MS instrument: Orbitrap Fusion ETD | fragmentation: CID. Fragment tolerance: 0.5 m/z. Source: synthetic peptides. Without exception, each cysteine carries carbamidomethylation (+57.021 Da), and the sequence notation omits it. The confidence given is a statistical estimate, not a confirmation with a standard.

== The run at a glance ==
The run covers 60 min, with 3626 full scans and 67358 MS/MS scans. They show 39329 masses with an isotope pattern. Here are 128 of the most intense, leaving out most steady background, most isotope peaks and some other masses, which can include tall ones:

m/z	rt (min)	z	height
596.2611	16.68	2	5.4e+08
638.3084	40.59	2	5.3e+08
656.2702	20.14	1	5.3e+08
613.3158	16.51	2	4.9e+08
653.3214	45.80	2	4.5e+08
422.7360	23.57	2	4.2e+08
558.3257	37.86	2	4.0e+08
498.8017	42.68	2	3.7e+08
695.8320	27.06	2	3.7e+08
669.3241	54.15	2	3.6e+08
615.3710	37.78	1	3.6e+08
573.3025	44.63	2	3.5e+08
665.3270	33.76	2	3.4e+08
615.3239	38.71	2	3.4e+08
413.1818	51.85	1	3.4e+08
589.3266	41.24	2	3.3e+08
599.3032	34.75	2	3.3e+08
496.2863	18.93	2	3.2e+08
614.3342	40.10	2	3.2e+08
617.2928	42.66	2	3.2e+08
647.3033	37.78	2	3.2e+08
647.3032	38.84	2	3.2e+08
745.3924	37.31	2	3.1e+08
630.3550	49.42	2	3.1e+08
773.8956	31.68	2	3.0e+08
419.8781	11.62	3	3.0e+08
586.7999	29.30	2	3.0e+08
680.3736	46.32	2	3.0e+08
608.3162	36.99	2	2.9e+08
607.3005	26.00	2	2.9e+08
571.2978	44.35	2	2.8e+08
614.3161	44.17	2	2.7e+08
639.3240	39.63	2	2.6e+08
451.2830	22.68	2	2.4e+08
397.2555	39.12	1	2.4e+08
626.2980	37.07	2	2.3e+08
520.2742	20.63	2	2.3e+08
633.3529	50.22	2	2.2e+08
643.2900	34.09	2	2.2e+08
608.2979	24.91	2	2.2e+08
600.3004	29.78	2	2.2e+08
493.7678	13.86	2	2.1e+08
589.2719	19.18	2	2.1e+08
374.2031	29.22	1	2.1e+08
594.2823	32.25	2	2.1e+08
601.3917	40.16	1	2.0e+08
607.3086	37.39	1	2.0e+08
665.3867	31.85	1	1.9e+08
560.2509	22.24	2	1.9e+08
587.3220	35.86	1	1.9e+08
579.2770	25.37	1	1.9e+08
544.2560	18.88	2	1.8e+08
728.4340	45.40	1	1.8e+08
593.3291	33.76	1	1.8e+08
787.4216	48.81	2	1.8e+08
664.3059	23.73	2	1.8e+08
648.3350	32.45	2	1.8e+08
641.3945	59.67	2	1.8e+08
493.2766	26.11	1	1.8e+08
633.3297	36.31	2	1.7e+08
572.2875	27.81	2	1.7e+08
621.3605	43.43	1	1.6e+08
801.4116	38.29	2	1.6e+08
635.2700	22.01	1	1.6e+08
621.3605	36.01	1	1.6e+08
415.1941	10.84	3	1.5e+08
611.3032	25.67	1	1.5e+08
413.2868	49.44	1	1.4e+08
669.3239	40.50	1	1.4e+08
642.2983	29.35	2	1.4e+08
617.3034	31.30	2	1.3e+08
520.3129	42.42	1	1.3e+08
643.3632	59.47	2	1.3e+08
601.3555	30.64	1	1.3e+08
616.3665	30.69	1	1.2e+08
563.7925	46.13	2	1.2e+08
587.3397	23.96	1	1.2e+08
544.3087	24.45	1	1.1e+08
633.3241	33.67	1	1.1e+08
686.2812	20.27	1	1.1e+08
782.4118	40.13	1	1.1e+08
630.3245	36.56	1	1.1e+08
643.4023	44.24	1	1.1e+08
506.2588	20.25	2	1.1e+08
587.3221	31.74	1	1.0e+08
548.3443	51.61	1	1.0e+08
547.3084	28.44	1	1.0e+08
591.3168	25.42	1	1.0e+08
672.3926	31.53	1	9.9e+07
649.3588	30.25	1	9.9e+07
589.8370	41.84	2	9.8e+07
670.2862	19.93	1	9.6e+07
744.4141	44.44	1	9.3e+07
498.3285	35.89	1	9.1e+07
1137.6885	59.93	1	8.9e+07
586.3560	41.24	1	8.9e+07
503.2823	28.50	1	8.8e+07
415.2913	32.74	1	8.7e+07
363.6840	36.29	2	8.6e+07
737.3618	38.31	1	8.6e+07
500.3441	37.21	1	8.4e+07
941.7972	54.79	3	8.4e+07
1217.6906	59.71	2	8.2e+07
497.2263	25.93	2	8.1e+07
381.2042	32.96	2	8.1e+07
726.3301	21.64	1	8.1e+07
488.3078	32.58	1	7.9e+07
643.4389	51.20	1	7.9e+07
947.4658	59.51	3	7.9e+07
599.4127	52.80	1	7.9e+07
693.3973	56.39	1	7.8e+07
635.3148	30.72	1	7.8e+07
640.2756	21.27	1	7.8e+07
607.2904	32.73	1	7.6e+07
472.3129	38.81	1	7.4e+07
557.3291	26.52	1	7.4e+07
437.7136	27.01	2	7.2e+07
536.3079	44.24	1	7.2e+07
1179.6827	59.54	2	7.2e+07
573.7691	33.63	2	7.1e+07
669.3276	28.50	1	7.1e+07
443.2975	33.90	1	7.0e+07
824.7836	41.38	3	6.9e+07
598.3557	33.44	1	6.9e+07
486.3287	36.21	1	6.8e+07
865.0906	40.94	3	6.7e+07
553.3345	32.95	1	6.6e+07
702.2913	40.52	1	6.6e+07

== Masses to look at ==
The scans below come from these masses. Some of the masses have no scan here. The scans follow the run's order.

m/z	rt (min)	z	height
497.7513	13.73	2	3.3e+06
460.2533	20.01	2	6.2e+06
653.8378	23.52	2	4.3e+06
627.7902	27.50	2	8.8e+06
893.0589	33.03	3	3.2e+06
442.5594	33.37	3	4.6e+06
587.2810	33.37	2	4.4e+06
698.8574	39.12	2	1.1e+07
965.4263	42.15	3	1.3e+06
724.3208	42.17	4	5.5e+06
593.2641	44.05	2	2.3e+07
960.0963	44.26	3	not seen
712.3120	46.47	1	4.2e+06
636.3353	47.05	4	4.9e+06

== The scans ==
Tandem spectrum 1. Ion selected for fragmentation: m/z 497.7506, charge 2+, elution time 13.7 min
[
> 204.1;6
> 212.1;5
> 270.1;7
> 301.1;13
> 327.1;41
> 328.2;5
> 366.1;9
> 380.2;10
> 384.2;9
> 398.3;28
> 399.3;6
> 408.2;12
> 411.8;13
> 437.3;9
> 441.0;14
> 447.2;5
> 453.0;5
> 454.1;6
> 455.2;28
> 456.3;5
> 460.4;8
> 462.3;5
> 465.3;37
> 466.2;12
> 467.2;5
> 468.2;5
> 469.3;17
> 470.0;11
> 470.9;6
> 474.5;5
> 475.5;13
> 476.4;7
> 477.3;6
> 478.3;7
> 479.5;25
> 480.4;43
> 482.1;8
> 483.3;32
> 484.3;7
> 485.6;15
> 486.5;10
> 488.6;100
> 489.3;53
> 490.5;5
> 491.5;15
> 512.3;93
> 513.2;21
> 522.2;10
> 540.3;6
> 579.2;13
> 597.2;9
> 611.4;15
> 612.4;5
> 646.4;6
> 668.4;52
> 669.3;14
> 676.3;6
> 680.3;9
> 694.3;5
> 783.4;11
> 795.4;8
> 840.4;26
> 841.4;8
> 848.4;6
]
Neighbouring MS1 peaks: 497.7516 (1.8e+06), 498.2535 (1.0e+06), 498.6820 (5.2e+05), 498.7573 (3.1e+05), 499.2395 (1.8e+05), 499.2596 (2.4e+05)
Possible peptides:
1. GPGDGVGGPPGK, very high
Annotated peaks: y2 (204.1), b3 (212.1), y3 (301.1), b4 (327.1), b5-H2O (366.1), y4-H2O (380.2), b5 (384.2), y4 (398.3), y4 13C (399.3), y5-H2O (437.3), y5 (455.2), y5 13C (456.3), b6-H2O (465.3), b6-H2O 13C (466.2), y11++ (469.3), b6 (483.3), b6 13C (484.3), precursor-H2O++ (488.6), y6 (512.3), y6 13C (513.2), b7-H2O (522.2), b7 (540.3), b8-H2O (579.2), b8 (597.2), y7 (611.4), y7 13C (612.4), y8 (668.4), y8 13C (669.3), b9-H2O (676.3), b9 (694.3), y9 (783.4), y10 (840.4), y10 13C (841.4), b11 (848.4)

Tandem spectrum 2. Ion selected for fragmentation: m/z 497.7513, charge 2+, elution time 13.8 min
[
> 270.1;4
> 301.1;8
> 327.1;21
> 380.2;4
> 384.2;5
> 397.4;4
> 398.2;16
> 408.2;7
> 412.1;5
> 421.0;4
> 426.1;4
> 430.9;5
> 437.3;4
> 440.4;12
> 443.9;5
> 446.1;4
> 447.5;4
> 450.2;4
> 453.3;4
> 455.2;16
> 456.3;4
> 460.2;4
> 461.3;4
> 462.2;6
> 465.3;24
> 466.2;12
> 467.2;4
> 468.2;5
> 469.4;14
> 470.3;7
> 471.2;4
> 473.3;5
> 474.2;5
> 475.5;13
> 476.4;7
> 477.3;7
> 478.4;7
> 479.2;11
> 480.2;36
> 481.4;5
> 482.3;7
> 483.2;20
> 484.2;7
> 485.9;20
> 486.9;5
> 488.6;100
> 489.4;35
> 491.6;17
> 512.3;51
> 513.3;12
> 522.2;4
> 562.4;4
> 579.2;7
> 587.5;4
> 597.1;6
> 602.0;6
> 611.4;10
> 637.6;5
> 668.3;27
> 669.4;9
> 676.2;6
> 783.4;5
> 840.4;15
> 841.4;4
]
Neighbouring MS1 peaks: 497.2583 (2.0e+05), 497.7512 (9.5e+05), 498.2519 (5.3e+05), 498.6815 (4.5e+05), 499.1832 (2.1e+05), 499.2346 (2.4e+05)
The same precursor as scan 1 and at about the same time. The peaks in common include scan 1's y4, y5, y6, y7, y8, y9, y10 and y11++.
Possible peptides:
1. GPGDGVGGPPGK, very high
Annotated peaks: y3 (301.1), b4 (327.1), y4-H2O (380.2), b5 (384.2), y4 (398.2), y5 (455.2), y5 13C (456.3), b6-H2O (465.3), y11++ (469.4), b6 (483.2), b6 13C (484.2), precursor-H2O++ (488.6), y6 (512.3), y6 13C (513.3), b7-H2O (522.2), b8-H2O (579.2), y7 (611.4), y8 (668.3), y8 13C (669.4), y9 (783.4), y10 (840.4), y10 13C (841.4)

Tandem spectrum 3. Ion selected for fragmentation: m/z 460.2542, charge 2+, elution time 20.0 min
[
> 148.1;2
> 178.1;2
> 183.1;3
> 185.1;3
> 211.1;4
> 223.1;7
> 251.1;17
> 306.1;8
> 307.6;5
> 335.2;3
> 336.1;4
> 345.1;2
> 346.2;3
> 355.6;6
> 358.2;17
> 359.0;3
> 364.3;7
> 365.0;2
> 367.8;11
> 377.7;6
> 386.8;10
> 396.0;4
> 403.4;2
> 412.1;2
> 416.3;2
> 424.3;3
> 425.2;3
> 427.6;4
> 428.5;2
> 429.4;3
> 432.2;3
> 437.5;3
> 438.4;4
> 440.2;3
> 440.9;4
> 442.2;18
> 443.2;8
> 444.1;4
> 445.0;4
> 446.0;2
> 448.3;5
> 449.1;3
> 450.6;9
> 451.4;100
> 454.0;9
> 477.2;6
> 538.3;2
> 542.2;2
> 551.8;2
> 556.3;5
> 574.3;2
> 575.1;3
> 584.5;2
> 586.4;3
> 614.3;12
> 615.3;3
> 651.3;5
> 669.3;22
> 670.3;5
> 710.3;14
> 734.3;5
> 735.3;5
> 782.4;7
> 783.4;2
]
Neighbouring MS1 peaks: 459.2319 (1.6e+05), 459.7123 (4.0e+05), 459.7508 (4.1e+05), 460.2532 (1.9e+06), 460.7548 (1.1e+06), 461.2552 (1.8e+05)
Possible peptides:
1. HLIIHTGE, moderate
2. HLLIHTGE, very low
3. HILIHTGE, very low
4. HIIIHTGE, very low
These differ only by I and L, which have the same mass.
Annotated peaks for the first candidate: y1 (148.1), a2 (223.1), b2 (251.1), y3 (306.1), a3 (336.1), b3-H2O (346.2), b6++ (358.2), b3 (364.3), b7++ (386.8), precursor-H2O++ (451.4), b4 (477.2), y5 (556.3), a5 (586.4), b5 (614.3), b5 13C (615.3), y6-H2O (651.3), y6 (669.3), y6 13C (670.3), y7 (782.4), y7 13C (783.4)

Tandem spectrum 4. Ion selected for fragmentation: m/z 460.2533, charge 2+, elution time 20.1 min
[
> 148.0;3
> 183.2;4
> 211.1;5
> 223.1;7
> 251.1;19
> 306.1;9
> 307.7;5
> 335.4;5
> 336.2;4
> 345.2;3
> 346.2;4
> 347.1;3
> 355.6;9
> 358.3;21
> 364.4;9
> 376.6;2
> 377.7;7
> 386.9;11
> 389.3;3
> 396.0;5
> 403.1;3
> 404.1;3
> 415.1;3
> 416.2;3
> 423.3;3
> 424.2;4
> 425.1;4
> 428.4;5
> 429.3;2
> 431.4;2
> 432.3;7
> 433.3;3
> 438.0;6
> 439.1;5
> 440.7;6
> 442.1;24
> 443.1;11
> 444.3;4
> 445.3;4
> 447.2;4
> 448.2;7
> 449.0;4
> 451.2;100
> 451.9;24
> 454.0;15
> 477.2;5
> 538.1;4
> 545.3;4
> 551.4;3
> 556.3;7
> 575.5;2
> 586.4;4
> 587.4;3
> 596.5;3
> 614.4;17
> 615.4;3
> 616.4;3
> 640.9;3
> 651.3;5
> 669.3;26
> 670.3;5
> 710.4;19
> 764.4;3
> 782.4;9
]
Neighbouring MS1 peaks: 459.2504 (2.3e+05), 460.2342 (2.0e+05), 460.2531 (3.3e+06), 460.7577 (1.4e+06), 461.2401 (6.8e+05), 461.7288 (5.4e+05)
Possible peptides:
1. HLIIHTGE, moderate
2. HLLIHTGE, very low
3. HILIHTGE, very low
4. HIIIHTGE, very low
These differ only by I and L, which have the same mass.
Annotated peaks for the first candidate: y1 (148.0), a2 (223.1), b2 (251.1), y3 (306.1), b3-H2O (346.2), b6++ (358.3), b3 (364.4), b7++ (386.9), y4-H2O (425.1), precursor-H2O++ (451.2), b4 (477.2), y5 (556.3), a5 (586.4), b5 (614.4), b5 13C (615.4), y6-H2O (651.3), y6 (669.3), y6 13C (670.3), y7-H2O (764.4), y7 (782.4)

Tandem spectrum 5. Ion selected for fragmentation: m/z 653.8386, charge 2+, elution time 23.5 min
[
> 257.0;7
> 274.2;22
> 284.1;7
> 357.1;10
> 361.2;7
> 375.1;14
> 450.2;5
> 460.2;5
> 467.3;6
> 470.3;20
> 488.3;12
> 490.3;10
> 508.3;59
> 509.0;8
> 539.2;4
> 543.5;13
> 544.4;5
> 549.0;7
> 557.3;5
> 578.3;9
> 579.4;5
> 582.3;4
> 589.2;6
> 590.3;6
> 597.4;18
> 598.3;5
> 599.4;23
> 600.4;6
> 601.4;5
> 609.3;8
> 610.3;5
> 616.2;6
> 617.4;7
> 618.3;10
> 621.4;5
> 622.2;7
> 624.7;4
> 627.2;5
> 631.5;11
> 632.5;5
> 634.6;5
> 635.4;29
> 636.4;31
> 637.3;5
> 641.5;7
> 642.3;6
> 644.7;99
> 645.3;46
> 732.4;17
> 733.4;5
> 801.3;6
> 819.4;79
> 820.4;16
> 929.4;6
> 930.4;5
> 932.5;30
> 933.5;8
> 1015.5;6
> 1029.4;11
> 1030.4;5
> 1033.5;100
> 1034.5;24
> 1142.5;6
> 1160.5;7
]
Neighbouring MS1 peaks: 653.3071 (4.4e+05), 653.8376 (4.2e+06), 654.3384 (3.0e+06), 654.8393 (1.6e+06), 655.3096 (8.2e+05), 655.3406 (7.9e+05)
Possible peptides:
1. LCTISNQETIK, very high
Annotated peaks: b2 (274.2), b3-H2O (357.1), y3 (361.2), b3 (375.1), a4 (460.2), b4-H2O (470.3), b4 (488.3), y4 (490.3), y9-H2O++ (508.3), b5-H2O (557.3), y10++ (597.4), y5 (618.3), precursor-H2O++ (644.7), y6 (732.4), y6 13C (733.4), y7-H2O (801.3), y7 (819.4), y7 13C (820.4), b8-NH3 (929.4), y8 (932.5), y8 13C (933.5), y9-H2O (1015.5), b9-H2O (1029.4), y9 (1033.5), y9 13C (1034.5), b10-H2O (1142.5), b10 (1160.5)

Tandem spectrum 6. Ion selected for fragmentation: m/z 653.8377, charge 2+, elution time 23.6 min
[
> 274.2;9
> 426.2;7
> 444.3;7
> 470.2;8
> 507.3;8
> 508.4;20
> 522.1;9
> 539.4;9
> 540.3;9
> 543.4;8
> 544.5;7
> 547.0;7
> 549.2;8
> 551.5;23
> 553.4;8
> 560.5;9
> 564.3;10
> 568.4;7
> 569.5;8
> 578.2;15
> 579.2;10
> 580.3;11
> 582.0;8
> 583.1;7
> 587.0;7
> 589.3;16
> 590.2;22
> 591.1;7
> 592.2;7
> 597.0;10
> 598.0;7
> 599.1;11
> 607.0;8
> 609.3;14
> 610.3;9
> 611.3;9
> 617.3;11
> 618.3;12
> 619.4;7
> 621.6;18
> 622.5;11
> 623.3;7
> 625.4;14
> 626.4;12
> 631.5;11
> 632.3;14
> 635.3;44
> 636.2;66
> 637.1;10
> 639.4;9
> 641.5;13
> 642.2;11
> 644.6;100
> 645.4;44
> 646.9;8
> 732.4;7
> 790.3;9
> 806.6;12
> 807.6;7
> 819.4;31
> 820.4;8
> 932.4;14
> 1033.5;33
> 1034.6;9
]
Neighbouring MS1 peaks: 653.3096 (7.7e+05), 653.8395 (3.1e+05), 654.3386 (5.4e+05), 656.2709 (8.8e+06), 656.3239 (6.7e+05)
Same precursor as scan 5 and at about the same time. Shared peaks include scan 5's b2, y5, y6, y7, y8 and y9.
Possible peptides:
1. LCTISNQETIK, very high
Annotated peaks: b2 (274.2), b4-H2O (470.2), y5 (618.3), precursor-H2O++ (644.6), y6 (732.4), y7 (819.4), y7 13C (820.4), y8 (932.4), y9 (1033.5), y9 13C (1034.6)

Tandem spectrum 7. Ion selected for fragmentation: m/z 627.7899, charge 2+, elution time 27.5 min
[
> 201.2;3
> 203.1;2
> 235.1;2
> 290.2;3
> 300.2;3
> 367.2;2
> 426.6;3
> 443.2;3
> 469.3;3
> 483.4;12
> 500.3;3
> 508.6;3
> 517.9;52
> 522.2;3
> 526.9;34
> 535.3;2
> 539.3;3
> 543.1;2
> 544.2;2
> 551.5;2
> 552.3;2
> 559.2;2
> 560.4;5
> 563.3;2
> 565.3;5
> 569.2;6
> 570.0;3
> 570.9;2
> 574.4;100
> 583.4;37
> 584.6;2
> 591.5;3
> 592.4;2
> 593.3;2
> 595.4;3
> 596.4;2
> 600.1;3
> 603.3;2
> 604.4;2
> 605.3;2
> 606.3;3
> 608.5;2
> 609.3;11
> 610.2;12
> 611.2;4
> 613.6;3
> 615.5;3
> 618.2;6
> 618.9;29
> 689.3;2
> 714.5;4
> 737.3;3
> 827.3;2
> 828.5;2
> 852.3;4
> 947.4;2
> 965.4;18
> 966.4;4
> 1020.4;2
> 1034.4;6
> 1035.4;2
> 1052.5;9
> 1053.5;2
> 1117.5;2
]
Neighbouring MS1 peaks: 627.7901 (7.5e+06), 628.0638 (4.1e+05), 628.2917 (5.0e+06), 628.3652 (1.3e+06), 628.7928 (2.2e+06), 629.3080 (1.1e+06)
Possible peptides:
1. HPSHDYDISLA, very high
Annotated peaks: b2 (235.1), y3 (290.2), b8++ (483.4), y5-H2O (500.3), b9-H2O++ (517.9), b9++ (526.9), b5 (574.4), b10++ (583.4), precursor-H2O++ (618.9), b6 (737.3), b7 (852.3), b8-H2O (947.4), b8 (965.4), b8 13C (966.4), y9 (1020.4), b9-H2O (1034.4), b9-H2O 13C (1035.4), b9 (1052.5), b9 13C (1053.5), y10 (1117.5)

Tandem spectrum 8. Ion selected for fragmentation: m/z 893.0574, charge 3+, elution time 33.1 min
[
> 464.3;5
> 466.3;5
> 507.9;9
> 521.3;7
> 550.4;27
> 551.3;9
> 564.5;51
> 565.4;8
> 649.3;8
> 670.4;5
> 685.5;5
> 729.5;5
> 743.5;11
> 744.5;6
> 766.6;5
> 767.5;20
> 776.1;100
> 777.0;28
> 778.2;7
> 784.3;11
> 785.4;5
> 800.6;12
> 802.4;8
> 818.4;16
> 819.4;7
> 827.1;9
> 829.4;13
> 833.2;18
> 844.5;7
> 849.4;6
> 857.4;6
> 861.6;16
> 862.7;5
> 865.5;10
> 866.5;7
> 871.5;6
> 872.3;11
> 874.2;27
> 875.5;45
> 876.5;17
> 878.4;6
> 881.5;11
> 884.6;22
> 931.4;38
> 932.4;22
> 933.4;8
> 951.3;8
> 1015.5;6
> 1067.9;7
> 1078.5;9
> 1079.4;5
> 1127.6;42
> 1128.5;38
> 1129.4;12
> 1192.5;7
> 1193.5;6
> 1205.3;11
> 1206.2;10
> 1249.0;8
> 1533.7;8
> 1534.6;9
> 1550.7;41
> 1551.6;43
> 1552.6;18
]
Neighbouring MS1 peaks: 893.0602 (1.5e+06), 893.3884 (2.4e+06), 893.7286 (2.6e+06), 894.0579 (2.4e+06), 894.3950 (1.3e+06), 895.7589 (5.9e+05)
Possible peptides:
1. LPHSEGYM[+15.9949]PVPNFNSVDQHENSY, very high
Annotated peaks: b8++ (466.3), b10++ (564.5), y5 (649.3), b13++ (743.5), y13++ (776.1), b7 (784.3), b7 13C (785.4), b14++ (800.6), y15++ (874.2), b16-H2O++ (884.6), b8 (931.4), b8 13C (932.4), y9 (1078.5), y9 13C (1079.4), b10 (1127.6), y10 (1192.5), y10 13C (1193.5), b21++ (1205.3), y13-NH3 (1533.7), y13 (1550.7), y13 13C (1551.6)

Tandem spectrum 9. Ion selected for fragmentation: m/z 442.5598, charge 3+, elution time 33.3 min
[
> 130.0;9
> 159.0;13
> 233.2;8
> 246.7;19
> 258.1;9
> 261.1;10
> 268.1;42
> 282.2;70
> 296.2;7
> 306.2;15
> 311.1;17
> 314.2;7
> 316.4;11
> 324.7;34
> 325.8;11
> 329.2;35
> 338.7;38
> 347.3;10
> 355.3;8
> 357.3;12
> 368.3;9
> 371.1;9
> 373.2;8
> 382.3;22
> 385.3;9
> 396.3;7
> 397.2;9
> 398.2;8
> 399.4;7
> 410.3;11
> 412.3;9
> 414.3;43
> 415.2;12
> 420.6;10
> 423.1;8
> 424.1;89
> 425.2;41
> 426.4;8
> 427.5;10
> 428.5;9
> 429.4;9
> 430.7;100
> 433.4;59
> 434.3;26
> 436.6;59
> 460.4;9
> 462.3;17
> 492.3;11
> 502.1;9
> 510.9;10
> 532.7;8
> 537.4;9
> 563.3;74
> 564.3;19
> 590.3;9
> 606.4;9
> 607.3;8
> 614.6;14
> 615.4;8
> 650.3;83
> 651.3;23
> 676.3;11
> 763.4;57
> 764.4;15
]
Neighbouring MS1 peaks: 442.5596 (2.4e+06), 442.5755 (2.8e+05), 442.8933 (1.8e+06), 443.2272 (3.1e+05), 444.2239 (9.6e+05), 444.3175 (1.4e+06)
Possible peptides:
1. PAHWALSTWEK, very high
Annotated peaks: y1-NH3 (130.0), immonium W (159.0), b4++ (246.7), y2-H2O (258.1), b5++ (282.2), b3 (306.2), b6++ (338.7), b7-H2O++ or y6-H2O++ (373.2), y6++ or b7++ (382.3), precursor-H2O+++ (436.6), y3 (462.3), b4 (492.3), y8++ (510.9), y4 or b5 (563.3), b10++ (590.3), y5 (650.3), y5 13C (651.3), b6 (676.3), y6 or b7 (763.4)

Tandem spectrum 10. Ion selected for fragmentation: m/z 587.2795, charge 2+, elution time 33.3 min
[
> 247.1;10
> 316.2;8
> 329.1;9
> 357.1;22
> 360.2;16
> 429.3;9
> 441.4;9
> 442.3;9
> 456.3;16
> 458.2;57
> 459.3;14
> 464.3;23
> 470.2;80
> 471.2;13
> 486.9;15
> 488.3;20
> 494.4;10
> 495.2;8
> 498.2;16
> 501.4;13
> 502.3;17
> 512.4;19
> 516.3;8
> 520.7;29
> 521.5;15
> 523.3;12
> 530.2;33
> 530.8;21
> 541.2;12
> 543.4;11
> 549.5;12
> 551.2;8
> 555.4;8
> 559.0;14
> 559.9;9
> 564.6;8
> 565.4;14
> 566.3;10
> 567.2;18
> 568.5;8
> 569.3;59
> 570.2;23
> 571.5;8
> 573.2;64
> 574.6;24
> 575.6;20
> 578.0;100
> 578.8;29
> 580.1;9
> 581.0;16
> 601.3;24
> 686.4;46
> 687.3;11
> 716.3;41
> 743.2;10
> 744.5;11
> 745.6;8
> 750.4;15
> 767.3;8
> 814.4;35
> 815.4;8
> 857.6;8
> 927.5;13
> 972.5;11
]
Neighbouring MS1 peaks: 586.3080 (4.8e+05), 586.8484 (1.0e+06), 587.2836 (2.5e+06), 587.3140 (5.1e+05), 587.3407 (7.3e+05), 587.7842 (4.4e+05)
Possible peptides:
1. MDIQLDPARD, very high
Annotated peaks: b2 (247.1), b3 (360.2), y4 (458.2), y4 13C (459.3), y8++ (464.3), b4-H2O (470.2), b4 (488.3), y5 (573.2), precursor-H2O++ (578.0), b5 (601.3), y6 (686.4), y6 13C (687.3), b6 (716.3), y7 (814.4), y7 13C (815.4), y8 (927.5)

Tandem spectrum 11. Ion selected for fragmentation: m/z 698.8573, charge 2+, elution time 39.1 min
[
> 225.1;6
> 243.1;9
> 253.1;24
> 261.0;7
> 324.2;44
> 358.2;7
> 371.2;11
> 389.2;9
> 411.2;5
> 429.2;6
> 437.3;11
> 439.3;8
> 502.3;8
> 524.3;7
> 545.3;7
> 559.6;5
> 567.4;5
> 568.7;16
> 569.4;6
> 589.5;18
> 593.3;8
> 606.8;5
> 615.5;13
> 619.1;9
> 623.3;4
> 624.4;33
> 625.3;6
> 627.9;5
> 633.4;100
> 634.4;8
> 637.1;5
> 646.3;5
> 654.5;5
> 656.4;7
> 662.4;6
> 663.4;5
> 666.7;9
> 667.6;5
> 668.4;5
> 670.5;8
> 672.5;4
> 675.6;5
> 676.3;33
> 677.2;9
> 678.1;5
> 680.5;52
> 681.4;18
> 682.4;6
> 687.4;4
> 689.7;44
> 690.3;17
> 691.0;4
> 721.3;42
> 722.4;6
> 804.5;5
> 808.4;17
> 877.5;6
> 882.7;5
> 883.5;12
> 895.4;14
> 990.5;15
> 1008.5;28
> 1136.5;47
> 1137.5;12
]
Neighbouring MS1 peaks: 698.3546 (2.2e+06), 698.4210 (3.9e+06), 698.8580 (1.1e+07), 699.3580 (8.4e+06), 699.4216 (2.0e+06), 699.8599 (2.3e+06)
Possible peptides:
1. DVQHLQSSLQEL, very high
Annotated peaks: y2-H2O (243.1), y2 (261.0), y3-H2O (371.2), y3 (389.2), y4 (502.3), y5 (589.5), b5 (593.3), b11++ (633.4), y6 (676.3), y6 13C (677.2), precursor-H2O++ (689.7), b6 (721.3), b6 13C (722.4), y7 (804.5), b7 (808.4), b8-H2O (877.5), b8 (895.4), b9-H2O (990.5), b9 (1008.5), b10 (1136.5), b10 13C (1137.5)

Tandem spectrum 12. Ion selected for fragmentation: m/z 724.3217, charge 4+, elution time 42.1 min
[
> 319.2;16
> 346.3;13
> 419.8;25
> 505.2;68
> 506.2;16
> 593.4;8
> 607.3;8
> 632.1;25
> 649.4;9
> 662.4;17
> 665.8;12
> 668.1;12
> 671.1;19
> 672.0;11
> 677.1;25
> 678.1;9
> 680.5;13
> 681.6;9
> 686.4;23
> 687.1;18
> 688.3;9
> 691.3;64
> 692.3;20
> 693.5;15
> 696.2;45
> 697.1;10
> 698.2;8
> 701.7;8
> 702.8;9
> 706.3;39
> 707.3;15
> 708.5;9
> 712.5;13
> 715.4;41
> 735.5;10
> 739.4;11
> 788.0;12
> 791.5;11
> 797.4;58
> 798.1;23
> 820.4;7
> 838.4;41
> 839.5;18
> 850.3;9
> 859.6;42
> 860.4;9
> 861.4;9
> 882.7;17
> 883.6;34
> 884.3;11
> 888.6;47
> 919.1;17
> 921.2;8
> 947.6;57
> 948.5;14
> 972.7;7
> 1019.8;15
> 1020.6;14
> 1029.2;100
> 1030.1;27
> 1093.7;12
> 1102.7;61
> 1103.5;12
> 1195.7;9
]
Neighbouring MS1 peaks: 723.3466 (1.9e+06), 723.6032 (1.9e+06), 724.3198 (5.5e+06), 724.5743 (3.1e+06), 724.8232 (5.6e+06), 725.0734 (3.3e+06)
Possible peptides:
1. GHM[+15.9949]LYLTGDRGIM[+15.9949]DEDGYFWWSGR, very high
Annotated peaks: y3 (319.2), y5++ (346.3), y6++ (419.8), y4 (505.2), y4 13C (506.2), b12++ (665.8), y5 (691.3), y5 13C (692.3), b19+++ (735.5), b13++ (739.4), b14-H2O++ (788.0), y6-H2O (820.4), y6 (838.4), b21+++ (859.6), b15++ or a8 (861.4), b22+++ (888.6), b16++ (919.1), b17++ (947.6), b18++ (1029.2), b19++ (1102.7), b20++ (1195.7)

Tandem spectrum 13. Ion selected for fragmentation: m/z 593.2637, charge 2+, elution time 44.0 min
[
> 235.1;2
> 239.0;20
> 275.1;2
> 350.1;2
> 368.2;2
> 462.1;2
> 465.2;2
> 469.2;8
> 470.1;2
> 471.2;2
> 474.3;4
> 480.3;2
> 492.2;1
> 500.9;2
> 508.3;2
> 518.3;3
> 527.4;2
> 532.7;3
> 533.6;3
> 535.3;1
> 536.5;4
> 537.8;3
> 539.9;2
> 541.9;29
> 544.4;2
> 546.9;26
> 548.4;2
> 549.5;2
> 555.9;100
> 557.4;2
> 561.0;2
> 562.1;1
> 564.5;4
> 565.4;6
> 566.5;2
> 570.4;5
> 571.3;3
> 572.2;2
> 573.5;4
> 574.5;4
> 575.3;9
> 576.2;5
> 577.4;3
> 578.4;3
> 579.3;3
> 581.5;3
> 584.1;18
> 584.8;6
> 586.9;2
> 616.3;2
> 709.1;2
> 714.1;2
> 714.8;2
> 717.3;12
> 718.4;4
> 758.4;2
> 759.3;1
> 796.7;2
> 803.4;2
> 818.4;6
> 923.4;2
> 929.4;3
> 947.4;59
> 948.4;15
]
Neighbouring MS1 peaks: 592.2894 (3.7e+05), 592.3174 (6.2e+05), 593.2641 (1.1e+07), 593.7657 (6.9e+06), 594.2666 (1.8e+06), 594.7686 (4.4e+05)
Possible peptides:
1. DFAHVFTEYG, very high
Annotated peaks: y2 (239.0), y3 (368.2), y4 (469.2), y4 13C (470.1), b9-H2O++ (546.9), b9++ (555.9), b5 (570.4), precursor-H2O++ (584.1), b6 (717.3), b6 13C (718.4), b7 (818.4), y8 (923.4), b8-H2O (929.4), b8 (947.4), b8 13C (948.4)

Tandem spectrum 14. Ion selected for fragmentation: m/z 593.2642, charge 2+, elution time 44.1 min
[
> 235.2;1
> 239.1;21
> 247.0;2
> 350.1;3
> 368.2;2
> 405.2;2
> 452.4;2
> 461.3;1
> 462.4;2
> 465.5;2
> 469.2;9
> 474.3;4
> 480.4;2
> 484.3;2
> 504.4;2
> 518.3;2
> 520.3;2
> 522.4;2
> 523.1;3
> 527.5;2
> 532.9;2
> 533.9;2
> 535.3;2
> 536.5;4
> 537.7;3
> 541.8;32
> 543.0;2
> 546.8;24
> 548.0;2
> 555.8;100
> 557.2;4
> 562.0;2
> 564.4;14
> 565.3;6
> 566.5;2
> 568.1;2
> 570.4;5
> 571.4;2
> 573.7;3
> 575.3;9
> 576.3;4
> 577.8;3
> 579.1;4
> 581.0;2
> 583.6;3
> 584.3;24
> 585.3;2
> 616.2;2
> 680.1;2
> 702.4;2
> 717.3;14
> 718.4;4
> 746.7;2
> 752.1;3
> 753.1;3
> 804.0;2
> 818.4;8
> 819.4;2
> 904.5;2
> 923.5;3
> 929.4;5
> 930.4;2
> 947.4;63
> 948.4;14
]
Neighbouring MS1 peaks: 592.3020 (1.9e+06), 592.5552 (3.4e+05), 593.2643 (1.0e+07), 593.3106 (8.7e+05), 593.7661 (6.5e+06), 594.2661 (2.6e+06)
Same precursor as scan 13 and at about the same time. The peaks in common include that scan's b6, b7, b8, b9++, y2, y3, y4 and y8.
Possible peptides:
1. DFAHVFTEYG, very high
Annotated peaks: y2 (239.1), y3 (368.2), y4 (469.2), b9-H2O++ (546.8), b9++ (555.8), b5 (570.4), b5 13C (571.4), precursor-H2O++ (584.3), b6 (717.3), b6 13C (718.4), b7 (818.4), b7 13C (819.4), y8 (923.5), b8-H2O (929.4), b8-H2O 13C (930.4), b8 (947.4), b8 13C (948.4)

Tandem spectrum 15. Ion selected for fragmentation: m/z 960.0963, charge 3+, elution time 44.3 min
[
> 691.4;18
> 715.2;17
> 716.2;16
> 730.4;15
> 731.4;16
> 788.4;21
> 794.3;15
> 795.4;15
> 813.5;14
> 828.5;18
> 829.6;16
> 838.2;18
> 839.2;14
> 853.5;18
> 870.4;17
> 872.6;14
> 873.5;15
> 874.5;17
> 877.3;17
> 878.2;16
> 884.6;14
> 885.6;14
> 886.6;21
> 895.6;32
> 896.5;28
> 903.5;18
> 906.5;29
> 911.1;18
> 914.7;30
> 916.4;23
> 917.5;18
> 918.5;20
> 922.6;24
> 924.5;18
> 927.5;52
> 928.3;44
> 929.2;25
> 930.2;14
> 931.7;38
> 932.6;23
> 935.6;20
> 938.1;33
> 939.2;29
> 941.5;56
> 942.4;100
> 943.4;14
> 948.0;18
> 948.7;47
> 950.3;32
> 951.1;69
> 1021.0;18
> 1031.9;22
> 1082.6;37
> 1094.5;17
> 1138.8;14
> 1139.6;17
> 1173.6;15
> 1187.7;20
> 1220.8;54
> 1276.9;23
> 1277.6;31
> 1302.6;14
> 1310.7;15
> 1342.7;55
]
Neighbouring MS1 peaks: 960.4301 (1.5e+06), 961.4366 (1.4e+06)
Against scan 12, this peptide measures about 15.99 Da lighter. The peaks in common include scan 12's y5. Moved by the same mass, divided by the ion's charge: that scan's b13++ to 731.4, b16++ to 911.1, b18++ to 1021.0, b19++ to 1094.5, b20++ to 1187.7.
Possible peptides:
1. GHMLYLTGDRGIM[+15.9949]DEDGYFWWSGR, very high
Annotated peaks: y5 (691.4), b6 (715.2), b13++ (731.4), b15++ (853.5), b8 (873.5), y22+++ (895.6), b16++ (911.1), y23+++ (941.5), b18++ (1021.0), y17++ (1031.9), y18++ (1082.6), b19++ (1094.5), y9 (1173.6), b20++ (1187.7), y20++ (1220.8), y10 (1302.6), y22++ (1342.7)

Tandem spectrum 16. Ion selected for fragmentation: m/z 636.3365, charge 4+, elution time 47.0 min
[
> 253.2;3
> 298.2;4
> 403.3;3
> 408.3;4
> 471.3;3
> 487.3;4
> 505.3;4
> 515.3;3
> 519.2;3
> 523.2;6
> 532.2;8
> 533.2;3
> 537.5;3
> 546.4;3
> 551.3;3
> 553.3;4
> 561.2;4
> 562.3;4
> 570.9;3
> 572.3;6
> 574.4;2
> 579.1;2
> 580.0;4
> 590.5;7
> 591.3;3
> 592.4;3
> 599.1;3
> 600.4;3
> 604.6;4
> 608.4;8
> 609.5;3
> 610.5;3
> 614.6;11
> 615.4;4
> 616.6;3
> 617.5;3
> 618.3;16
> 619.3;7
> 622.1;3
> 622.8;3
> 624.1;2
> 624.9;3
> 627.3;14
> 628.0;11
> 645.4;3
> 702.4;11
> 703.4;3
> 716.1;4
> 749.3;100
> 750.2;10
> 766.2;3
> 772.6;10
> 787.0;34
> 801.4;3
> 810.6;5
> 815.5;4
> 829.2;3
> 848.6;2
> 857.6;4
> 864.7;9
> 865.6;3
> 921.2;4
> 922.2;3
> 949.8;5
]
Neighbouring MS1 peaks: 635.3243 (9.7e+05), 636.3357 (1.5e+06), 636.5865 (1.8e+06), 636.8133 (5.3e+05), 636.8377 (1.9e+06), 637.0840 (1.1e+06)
Possible peptides:
1. ALPGAGIPFWSHHGDAILGLEEVR, high
Annotated peaks: y3 (403.3), y4 (532.2), y4 13C (533.2), b18+++ (614.6), b12++ (618.3), y5-H2O (627.3), y5 (645.4), y6 (702.4), y6 13C (703.4), b15++ (772.6), y22+++ (787.0), y7 (815.5), b17++ (864.7)

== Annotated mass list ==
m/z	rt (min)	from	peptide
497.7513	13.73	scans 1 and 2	GPGDGVGGPPGK
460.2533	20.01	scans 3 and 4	HLIIHTGE (I or L uncertain)
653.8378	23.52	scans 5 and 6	LCTISNQETIK
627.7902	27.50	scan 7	HPSHDYDISLA
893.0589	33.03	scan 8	LPHSEGYM[+15.9949]PVPNFNSVDQHENSY
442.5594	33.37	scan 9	PAHWALSTWEK
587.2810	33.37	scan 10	MDIQLDPARD
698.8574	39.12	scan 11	DVQHLQSSLQEL
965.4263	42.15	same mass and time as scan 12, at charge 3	GHM[+15.9949]LYLTGDRGIM[+15.9949]DEDGYFWWSGR
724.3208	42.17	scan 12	GHM[+15.9949]LYLTGDRGIM[+15.9949]DEDGYFWWSGR
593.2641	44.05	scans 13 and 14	DFAHVFTEYG
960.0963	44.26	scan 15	GHMLYLTGDRGIM[+15.9949]DEDGYFWWSGR
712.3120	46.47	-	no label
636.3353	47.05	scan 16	ALPGAGIPFWSHHGDAILGLEEVR